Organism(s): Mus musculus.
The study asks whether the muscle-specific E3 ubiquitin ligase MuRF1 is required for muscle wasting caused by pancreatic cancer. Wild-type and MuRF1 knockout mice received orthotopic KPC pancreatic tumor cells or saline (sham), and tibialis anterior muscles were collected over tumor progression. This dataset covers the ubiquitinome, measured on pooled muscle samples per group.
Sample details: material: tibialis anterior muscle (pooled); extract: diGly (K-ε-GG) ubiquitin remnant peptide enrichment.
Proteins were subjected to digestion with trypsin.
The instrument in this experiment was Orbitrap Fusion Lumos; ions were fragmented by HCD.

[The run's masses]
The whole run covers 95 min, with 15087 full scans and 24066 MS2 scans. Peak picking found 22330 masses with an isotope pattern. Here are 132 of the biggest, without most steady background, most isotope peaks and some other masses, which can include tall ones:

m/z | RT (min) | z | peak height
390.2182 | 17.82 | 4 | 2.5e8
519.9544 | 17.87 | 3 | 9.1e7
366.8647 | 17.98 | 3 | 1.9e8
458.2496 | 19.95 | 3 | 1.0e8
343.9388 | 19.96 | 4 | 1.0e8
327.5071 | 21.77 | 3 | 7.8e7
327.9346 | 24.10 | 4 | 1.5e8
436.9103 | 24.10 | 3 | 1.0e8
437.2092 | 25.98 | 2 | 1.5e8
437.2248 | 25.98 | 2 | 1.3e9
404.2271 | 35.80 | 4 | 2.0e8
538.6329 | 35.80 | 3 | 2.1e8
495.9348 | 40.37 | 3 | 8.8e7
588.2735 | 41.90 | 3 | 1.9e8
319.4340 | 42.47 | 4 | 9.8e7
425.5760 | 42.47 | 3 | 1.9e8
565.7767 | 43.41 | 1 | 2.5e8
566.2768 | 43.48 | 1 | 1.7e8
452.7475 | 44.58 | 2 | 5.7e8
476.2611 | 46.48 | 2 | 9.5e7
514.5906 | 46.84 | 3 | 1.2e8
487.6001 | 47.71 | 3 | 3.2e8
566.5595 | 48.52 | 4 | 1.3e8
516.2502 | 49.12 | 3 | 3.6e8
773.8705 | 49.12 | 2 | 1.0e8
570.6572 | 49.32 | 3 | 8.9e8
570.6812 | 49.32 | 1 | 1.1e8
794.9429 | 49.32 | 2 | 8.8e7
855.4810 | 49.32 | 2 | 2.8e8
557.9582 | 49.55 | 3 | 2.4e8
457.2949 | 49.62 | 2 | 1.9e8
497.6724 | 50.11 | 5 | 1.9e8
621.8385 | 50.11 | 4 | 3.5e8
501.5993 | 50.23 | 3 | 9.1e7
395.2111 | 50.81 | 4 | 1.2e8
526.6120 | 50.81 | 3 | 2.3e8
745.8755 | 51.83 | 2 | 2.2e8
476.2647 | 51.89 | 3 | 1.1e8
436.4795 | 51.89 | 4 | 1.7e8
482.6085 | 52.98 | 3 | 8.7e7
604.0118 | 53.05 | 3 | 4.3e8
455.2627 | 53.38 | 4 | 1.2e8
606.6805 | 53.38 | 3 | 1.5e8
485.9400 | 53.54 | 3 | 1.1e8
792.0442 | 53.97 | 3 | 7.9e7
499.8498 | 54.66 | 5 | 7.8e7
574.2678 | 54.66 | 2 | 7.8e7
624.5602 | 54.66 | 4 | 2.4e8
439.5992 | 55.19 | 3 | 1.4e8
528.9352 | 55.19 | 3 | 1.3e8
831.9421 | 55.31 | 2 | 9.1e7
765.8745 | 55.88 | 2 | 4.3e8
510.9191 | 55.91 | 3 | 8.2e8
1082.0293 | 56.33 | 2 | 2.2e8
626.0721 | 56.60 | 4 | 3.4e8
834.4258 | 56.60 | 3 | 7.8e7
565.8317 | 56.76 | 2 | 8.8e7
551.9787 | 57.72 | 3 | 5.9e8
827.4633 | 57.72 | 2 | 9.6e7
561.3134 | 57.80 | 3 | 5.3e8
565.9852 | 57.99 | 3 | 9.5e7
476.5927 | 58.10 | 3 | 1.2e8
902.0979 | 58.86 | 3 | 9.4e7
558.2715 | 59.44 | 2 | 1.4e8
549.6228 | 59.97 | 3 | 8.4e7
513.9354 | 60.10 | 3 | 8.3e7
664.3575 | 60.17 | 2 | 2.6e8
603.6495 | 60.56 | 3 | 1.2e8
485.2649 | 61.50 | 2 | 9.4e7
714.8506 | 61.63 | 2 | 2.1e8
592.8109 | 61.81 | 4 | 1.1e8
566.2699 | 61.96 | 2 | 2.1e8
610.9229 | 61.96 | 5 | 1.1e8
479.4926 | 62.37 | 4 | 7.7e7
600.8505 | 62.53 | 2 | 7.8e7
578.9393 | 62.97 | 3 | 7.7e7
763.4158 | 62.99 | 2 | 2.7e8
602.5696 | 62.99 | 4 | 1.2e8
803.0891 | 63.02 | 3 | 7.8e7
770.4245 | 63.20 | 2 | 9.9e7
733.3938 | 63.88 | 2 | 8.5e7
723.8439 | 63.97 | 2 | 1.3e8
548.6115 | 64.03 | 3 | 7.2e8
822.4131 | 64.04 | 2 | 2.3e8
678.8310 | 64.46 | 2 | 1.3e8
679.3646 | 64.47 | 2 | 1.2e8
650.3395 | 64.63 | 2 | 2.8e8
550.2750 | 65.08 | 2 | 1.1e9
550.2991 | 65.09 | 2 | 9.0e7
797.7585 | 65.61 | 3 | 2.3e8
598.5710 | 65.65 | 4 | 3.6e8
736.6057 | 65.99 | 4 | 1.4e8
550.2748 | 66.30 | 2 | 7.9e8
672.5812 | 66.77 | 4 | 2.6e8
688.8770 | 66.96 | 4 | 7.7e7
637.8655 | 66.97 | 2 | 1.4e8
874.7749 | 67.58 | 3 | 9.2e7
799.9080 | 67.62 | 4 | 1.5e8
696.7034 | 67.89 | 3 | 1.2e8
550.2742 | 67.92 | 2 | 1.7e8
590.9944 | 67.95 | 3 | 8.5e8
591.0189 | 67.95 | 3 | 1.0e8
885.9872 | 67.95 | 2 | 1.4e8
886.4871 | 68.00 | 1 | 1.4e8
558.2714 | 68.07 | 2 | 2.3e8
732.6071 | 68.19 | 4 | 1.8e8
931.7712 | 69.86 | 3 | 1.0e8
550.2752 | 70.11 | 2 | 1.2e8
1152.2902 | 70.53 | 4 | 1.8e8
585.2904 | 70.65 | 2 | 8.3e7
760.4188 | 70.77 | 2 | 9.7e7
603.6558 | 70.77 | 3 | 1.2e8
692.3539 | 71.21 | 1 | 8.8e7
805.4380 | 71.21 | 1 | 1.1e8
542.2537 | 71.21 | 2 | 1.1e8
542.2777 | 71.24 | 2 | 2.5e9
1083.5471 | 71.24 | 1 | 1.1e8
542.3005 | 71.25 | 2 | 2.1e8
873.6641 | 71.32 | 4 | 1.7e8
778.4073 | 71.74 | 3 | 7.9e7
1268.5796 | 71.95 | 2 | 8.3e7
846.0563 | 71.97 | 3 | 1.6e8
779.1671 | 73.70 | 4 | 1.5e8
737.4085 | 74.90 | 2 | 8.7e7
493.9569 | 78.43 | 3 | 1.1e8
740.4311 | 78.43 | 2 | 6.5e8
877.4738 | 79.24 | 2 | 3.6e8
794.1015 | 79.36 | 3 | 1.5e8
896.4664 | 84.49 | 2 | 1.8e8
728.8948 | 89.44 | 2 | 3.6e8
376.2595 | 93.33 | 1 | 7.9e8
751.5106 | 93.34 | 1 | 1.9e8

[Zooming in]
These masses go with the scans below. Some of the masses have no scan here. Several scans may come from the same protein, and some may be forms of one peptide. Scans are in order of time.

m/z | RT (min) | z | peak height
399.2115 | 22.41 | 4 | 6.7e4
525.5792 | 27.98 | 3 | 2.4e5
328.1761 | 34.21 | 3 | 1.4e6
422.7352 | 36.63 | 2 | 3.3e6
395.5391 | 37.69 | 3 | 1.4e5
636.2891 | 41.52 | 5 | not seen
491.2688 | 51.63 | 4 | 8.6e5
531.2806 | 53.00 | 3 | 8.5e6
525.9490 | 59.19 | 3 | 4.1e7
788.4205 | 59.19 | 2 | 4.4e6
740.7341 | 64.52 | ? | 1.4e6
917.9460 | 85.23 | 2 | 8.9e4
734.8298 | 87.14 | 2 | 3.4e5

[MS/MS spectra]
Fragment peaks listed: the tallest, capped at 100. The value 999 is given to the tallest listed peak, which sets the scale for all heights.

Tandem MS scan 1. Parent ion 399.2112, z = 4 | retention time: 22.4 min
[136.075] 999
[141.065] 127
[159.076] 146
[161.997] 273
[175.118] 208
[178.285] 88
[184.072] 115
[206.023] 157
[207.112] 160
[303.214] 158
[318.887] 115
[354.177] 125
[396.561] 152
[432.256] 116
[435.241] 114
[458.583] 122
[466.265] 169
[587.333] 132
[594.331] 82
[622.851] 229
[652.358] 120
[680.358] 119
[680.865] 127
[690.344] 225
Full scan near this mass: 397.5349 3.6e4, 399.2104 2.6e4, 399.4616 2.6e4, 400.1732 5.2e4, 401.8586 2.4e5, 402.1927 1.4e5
Peak assignments:
- y1 +R, 175.118
- y2 +K, 303.214
- y3 +E, 432.256
- y5 +EE, 690.344
- y7^2+ +LK, 466.265
- y8^2+ +K[GG], 587.333
- y9^2+ +A, 622.851
- y10^2+ +D, 680.358
- a2, 207.112
- immonium Y, 136.075
- y10^2+ 13C, 680.865
Assignment: YADAK[GG]LKEEEKR
Reliability: 0.95

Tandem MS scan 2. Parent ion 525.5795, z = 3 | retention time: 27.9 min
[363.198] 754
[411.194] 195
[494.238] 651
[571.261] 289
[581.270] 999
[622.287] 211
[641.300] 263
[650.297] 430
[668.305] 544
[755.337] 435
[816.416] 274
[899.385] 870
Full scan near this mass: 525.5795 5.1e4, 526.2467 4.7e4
Peak assignments:
- y3 +TSR, 363.198
- y4 +M, 494.238
- y5 +S, 581.270
- y6 +S, 668.305
- y7 +S, 755.337
- y9 +GS, 899.385
- y10^2+ +K[GG], 571.261
- y12^2+ +GT, 650.297
- y12-H2O^2+, 641.300
Assignment: AGFGTK[GG]GSSSSMTSR
Reliability: 0.99

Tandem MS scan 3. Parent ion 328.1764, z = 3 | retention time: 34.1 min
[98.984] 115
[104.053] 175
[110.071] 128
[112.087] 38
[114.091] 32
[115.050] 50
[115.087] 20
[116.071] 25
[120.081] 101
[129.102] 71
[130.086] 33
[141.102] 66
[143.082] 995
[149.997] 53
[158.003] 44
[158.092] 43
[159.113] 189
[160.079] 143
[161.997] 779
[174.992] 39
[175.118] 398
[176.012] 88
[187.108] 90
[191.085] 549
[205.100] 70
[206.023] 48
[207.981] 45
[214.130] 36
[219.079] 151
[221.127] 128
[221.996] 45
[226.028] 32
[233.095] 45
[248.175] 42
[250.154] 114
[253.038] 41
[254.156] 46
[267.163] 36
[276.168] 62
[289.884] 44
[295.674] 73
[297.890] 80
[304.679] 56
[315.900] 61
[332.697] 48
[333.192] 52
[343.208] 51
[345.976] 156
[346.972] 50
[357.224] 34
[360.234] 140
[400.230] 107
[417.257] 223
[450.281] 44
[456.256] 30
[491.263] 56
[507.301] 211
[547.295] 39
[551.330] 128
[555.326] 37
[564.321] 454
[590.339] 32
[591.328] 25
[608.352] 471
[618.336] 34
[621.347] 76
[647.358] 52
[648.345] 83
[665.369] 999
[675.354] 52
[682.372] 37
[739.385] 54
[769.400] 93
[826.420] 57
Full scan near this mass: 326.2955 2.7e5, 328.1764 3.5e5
Peak assignments:
- y1 +R, 175.118
- y2 +K[GG], 417.257
- y3 +F, 564.321
- y4 +T, 665.369
- y4^2+, 333.192
- b2 +VS, 187.108
- y1-NH3, 158.092
- y2-NH3, 400.230
- y3-NH3, 547.295
- y4-H2O, 647.358
- y4-NH3, 648.345
- a2, 159.113
- int TFK[GG], 491.263
- immonium M, 104.053
- immonium R-NH3, 112.087
- immonium F, 120.081
Assignment: VSMTFK[GG]R
Reliability: 0.99

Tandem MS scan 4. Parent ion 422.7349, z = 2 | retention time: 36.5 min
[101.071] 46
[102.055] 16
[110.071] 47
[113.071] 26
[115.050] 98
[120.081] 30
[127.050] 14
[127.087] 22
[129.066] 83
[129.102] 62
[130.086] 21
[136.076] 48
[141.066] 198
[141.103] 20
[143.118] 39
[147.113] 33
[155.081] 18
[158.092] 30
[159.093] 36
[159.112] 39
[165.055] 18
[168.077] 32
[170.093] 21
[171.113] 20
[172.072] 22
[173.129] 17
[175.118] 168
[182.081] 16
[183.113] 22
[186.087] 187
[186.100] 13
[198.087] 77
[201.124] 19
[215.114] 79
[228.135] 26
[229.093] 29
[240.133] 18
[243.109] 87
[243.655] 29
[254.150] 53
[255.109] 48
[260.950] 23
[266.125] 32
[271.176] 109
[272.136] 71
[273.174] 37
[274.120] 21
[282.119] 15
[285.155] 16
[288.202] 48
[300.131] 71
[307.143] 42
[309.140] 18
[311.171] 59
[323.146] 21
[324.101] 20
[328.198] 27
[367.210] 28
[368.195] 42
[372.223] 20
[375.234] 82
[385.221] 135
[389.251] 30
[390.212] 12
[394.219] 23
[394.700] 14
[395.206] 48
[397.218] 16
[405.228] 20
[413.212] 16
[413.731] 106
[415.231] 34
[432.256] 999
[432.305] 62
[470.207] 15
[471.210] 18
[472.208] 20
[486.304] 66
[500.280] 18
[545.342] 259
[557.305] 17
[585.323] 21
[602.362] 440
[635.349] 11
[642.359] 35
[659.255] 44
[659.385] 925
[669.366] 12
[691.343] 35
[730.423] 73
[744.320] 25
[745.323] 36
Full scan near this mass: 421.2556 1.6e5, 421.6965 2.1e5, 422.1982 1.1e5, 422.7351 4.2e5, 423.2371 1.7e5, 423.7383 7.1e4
Peak assignments:
- y1 +R, 175.118
- y2 +L, 288.202
- y3 +S, 375.234
- y4 +G, 432.256
- y5 +L, 545.342
- y5^2+, 273.174
- y6 +G, 602.362
- y7 +G, 659.385
- y8 +A, 730.423
- b2 +GG, 115.050
- b3 +A, 186.087
- b4 +G, 243.109
- b5 +G, 300.131
- b6 +L, 413.212
- y2-NH3, 271.176
- y4-NH3, 415.231
- y7-NH3, 642.359
- y9-H2O^2+, 385.221
- b3-H2O, 168.077
- b5-H2O, 282.119
- b6-H2O, 395.206
- a3, 158.092
- a4, 215.114
- a5, 272.136
- parent-H2O^2+, 413.731
- int GA-CO, 101.071
- int GA, 129.066
- int GL-CO, 143.118
- int GL, 171.113
- int SL-CO, 173.129
- int SL-H2O, 183.113
- int SL, 201.124
- int GGL, 228.135
- int GGLG, 285.155
Assignment: GGAGGLGSLR
Reliability: 0.99

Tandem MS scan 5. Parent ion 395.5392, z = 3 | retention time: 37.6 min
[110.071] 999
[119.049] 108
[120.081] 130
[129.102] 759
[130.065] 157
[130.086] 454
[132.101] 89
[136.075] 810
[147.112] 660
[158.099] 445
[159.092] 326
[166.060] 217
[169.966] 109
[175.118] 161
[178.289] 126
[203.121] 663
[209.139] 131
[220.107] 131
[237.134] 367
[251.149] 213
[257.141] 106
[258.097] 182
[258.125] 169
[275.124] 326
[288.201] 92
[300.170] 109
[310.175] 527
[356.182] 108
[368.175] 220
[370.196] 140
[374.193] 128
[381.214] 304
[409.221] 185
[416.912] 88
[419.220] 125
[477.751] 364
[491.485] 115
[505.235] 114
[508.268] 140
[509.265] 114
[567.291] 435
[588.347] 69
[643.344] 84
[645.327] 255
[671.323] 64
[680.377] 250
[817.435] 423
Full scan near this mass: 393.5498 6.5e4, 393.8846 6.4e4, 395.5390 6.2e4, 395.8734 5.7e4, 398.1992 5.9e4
Peak assignments:
- y1 +K, 147.112
- y2 +Y, 310.175
- y3 +A, 381.214
- y4 +W, 567.291
- y5 +L, 680.377
- y6 +H, 817.435
- y6^2+, 409.221
- y7^2+ +H, 477.751
- b3 +MVH, 368.175
- b4 +H, 505.235
- y1-H2O, 129.102
- y1-NH3, 130.086
- a2, 203.121
- int VH-CO, 209.139
- int VH, 237.134
- int HL, 251.149
- int WA, 258.125
- int HH, 275.124
- int LW, 300.170
- int VHH, 374.193
- int HLWA, 508.268
- immonium H, 110.071
- immonium Y, 136.075
- immonium W, 159.092
Assignment: MVHHLWAYK
Reliability: 0.99

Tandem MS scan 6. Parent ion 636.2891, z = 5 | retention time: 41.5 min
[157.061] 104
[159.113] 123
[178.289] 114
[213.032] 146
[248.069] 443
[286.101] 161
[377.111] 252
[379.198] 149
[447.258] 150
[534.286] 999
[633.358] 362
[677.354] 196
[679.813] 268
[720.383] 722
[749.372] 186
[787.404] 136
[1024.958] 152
Peak assignments:
- y4, 447.258
- y5 +S, 534.286
- y6 +V, 633.358
- y7 +S, 720.383
- b2 +SC[Carbamidomethyl], 248.069
- b3 +E, 377.111
- int SYK, 379.198
Assignment: SC[Carbamidomethyl]EAGYSPSYKEDKHFGYTSYSVSNSVK
Reliability: 0.60

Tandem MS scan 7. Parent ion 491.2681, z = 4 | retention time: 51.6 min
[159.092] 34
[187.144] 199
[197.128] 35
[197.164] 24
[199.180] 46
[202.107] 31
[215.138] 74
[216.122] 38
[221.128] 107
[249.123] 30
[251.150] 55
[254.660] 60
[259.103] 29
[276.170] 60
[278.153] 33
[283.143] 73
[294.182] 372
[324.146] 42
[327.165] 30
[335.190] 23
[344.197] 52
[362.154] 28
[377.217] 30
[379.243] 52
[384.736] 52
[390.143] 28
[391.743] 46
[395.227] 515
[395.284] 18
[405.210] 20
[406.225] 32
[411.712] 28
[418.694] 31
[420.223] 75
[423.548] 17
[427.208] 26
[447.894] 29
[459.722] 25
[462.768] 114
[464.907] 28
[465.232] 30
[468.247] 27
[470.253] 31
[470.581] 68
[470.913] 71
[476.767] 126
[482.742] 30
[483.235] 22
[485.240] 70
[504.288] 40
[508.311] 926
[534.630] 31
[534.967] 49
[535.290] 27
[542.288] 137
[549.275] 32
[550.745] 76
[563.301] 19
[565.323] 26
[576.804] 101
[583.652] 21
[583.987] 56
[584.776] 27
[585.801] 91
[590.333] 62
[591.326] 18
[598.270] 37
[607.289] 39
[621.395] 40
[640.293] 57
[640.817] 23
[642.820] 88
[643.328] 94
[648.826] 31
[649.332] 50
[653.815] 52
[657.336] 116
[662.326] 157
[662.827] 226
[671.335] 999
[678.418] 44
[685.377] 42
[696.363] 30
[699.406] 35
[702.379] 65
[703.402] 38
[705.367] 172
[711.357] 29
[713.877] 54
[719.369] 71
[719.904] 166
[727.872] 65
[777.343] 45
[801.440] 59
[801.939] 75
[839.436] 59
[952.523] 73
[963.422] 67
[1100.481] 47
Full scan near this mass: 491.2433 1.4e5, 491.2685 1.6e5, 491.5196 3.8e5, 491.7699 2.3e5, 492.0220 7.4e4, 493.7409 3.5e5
Peak assignments:
- y2 +FK, 294.182
- y3 +T, 395.227
- y4 +I, 508.311
- y4^2+, 254.660
- y5 +I, 621.395
- y6 +G, 678.418
- b3 +KLH, 379.243
- b4 +W, 565.323
- b5 +H, 702.379
- b6 +H, 839.436
- b6^2+, 420.223
- b7 +L, 952.523
- b7^2+, 476.767
- b8^2+ +M, 542.288
- b9^2+ +S, 585.801
- b10^2+ +N, 642.820
- b11^2+ +G, 671.335
- b11^3+, 447.894
- b12^2+ +I, 727.872
- y2-H2O, 276.170
- y3-H2O, 377.217
- b6-NH3^2+, 411.712
- b7-NH3^2+, 468.247
- b9-H2O^2+, 576.804
- b11-H2O^2+, 662.326
- b11-NH3^2+, 662.827
- b12-NH3^2+, 719.369
- int IT-CO, 187.144
- int IT-H2O, 197.128
- int IT, 215.138
- int TF-CO, 221.128
- int TF, 249.123
- int LH, 251.150
- int SNG, 259.103
- int HW, 324.146
- int MSNG, 390.143
- immonium W, 159.092
Assignment: KLHWHHLMSNGIITFK
Reliability: 0.99

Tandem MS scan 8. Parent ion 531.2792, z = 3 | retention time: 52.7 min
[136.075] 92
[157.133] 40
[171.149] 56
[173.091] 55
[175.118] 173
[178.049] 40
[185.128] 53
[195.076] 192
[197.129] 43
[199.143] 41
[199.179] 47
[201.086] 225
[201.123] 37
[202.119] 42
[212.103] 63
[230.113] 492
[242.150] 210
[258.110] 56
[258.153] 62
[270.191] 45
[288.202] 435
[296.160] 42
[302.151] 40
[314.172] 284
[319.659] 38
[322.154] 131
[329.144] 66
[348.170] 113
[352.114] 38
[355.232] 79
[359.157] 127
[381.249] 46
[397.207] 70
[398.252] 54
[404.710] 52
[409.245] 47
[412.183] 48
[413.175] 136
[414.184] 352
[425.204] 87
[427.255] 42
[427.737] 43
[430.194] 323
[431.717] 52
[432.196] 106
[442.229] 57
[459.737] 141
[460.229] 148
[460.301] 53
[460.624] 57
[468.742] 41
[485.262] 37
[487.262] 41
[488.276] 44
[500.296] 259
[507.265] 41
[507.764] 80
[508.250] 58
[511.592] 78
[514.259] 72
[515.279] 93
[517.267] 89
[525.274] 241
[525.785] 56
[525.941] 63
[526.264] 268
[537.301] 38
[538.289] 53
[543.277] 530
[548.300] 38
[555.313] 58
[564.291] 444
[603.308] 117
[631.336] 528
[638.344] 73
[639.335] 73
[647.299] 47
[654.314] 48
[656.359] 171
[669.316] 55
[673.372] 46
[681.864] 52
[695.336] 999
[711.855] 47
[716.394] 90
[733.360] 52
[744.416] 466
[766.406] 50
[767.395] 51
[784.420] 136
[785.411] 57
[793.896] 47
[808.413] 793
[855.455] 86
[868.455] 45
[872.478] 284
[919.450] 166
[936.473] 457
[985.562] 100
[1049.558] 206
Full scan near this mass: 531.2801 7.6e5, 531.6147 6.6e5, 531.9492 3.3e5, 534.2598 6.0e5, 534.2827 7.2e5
Peak assignments:
- y1 +R, 175.118
- y2 +M[Oxidation], 322.154
- y3 +K[GG], 564.291
- y4 +M, 695.336
- y4^2+, 348.170
- y5 +I, 808.413
- y5^2+, 404.710
- y6 +Q, 936.473
- y6^2+, 468.742
- y7 +I, 1049.558
- y10^2+ +EAI, 681.864
- b2 +TQ, 230.113
- b3 +E, 359.157
- b4 +A, 430.194
- b5 +I, 543.277
- b6 +I, 656.359
- b7 +Q, 784.420
- y3-CH4SO, 500.296
- y4-CH4SO, 631.336
- y5-CH4SO, 744.416
- y6-CH4SO, 872.478
- y6-NH3, 919.450
- y6-NH3^2+, 460.229
- y7-CH4SO, 985.562
- b2-H2O, 212.103
- b4-H2O, 412.183
- b6-H2O, 638.344
- b6-NH3, 639.335
- b7-H2O, 766.406
- b7-NH3, 767.395
- a2, 202.119
- a5, 515.279
- int AI-CO, 157.133
- int EA-CO, 173.091
- int AI, 185.128
- int EA, 201.086
- int IQ, 242.150
- int QE, 258.110
- int EAI-H2O, 296.160
- int EAI, 314.172
- int QEA, 329.144
- int IIQ, 355.232
- int EAII, 427.255
- int QEAI, 442.229
Assignment: TQEAIIQIMK[GG]M[Oxidation]R
Reliability: 0.99

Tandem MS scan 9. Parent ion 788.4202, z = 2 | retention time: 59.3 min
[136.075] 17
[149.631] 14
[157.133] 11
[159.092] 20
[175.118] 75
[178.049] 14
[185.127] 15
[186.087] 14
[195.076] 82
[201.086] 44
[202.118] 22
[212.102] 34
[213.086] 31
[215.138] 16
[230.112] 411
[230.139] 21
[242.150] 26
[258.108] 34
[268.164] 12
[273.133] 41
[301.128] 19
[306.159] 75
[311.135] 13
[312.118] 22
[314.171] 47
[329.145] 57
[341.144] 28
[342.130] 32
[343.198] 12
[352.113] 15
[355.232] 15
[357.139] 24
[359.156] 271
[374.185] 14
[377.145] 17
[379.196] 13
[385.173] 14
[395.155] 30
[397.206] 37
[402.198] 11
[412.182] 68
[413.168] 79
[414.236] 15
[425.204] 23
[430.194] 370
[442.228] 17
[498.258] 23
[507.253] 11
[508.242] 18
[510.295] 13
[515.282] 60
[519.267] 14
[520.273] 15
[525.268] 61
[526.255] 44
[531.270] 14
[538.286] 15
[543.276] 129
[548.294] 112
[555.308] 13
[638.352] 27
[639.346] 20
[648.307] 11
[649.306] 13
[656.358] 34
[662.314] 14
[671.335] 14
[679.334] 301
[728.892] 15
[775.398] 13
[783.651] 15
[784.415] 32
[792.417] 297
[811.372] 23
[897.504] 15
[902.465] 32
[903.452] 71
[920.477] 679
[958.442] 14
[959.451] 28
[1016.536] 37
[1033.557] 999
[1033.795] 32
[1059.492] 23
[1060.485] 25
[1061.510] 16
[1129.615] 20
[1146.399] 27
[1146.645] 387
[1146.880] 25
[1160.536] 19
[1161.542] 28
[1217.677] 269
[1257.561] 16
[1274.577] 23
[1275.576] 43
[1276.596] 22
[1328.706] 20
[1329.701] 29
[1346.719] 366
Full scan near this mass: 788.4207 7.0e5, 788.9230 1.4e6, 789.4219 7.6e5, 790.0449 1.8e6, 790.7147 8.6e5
Compared with scan 8, the neutral mass is about 15.99 Da lighter. The peaks in common include scan 8's b2, b3, b4, b5, b6, b7 and y1. Shifted by that mass: that scan's y2 to 306.159, y3 to 548.294, y4 to 679.334, y5 to 792.417, y6 to 920.477.
Peak assignments:
- y1 +R, 175.118
- y2 +M, 306.159
- y3 +K[GG], 548.294
- y4 +M, 679.334
- y5 +I, 792.417
- y6 +Q, 920.477
- y7 +I, 1033.557
- y8 +I, 1146.645
- y9 +A, 1217.677
- y10 +E, 1346.719
- b2 +TQ, 230.112
- b3 +E, 359.156
- b4 +A, 430.194
- b5 +I, 543.276
- b6 +I, 656.358
- b7 +Q, 784.415
- b8 +I, 897.504
- y3-NH3, 531.270
- y4-NH3, 662.314
- y5-NH3, 775.398
- y6-NH3, 903.452
- y7-NH3, 1016.536
- y8-NH3, 1129.615
- y10-H2O, 1328.706
- y10-NH3, 1329.701
- y11-H2O^2+, 728.892
- b2-H2O, 212.102
- b2-NH3, 213.086
- b3-H2O, 341.144
- b3-NH3, 342.130
- b4-H2O, 412.182
- b4-NH3, 413.168
- b5-H2O, 525.268
- b6-H2O, 638.352
- a2, 202.118
- a4, 402.198
- a5, 515.282
- int AI-CO, 157.133
- int AI, 185.127
- int EA, 201.086
- int IQ, 242.150
- int QE, 258.108
- int QEA-H2O, 311.135
- int EAI, 314.171
- int QEA, 329.145
- int IIQ, 355.232
- int MK[GG], 374.185
- int QEAI, 442.228
Assignment: TQEAIIQIMK[GG]MR
Reliability: 0.99

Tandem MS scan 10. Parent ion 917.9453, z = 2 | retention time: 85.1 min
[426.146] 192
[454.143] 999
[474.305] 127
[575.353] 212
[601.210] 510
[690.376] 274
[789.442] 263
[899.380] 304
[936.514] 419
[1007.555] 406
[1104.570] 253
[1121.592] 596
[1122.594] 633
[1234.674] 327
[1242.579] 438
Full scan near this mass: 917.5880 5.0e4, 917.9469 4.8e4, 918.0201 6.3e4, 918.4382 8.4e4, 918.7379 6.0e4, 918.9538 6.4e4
Peak assignments:
- y4, 474.305
- y5 +T, 575.353
- y6 +D, 690.376
- y7 +V, 789.442
- y8 +F, 936.514
- y9 +A, 1007.555
- y10 +N, 1121.592
- y11 +L, 1234.674
- b3 +C[Pyro-carbamidomethyl]YF, 454.143
- b4 +F, 601.210
- b7 +LNA, 899.380
- y10-NH3, 1104.570
- a3, 426.146
- y10 13C, 1122.594
Assignment: C[Pyro-carbamidomethyl]YFFLNAFVDTAQKK
Reliability: 0.70

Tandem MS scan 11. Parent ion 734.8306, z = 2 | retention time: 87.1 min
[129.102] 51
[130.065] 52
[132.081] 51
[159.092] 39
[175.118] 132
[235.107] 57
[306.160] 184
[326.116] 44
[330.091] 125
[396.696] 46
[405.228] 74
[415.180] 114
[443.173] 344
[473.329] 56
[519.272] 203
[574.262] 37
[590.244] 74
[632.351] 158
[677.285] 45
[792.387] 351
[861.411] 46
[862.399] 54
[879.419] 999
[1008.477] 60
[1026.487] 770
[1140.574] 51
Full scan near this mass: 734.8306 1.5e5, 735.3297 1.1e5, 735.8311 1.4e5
Peak assignments:
- y1 +R, 175.118
- y2 +M, 306.160
- y3 +V, 405.228
- y4 +N, 519.272
- y5 +L, 632.351
- y6 +C[Carbamidomethyl], 792.387
- y6^2+, 396.696
- y7 +S, 879.419
- y8 +F, 1026.487
- b2 +C[Pyro-carbamidomethyl]W, 330.091
- b3 +I, 443.173
- b4 +F, 590.244
- y7-H2O, 861.411
- y7-NH3, 862.399
- y8-H2O, 1008.477
- a3, 415.180
- int FS, 235.107
- immonium W, 159.092
Assignment: C[Pyro-carbamidomethyl]WIFSC[Carbamidomethyl]LNVMR
Reliability: 0.75

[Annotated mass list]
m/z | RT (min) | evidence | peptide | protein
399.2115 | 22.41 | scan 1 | YADAK[GG]LKEEEKR | Cul5
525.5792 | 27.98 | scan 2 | AGFGTK[GG]GSSSSMTSR | Des
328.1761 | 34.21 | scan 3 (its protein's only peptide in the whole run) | VSMTFK[GG]R | Laptm4a (rests on one peptide)
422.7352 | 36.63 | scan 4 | GGAGGLGSLR | Des
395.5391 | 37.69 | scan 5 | MVHHLWAYK | Nipsnap2
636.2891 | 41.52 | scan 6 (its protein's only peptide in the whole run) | SC[Carbamidomethyl]EAGYSPSYKEDKHFGYTSYSVSNSVK (uncertain) | Ctsb, if the peptide is right (rests on one peptide)
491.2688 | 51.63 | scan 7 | KLHWHHLMSNGIITFK | Cul5
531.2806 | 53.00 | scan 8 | TQEAIIQIMK[GG]M[Oxidation]R | Cul5
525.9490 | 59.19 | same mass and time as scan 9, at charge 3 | TQEAIIQIMK[GG]MR | Cul5
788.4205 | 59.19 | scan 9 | TQEAIIQIMK[GG]MR | Cul5
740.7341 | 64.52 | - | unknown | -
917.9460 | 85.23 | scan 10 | C[Pyro-carbamidomethyl]YFFLNAFVDTAQKK (uncertain) | Blmh, if the peptide is right
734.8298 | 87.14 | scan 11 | C[Pyro-carbamidomethyl]WIFSC[Carbamidomethyl]LNVMR (uncertain) | Blmh, if the peptide is right

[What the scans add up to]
- Scans 1, 7, 8 and 9: 3 peptides of Cullin-5 (Cul5, Q9D5V5). These scans cover residues 233-244, 570-585 and 715-726 of its 780 residues.
- Scans 2 and 4: 2 peptides of Desmin (Des, P31001). These scans cover residues 38-52 and 61-70 of its 469 residues.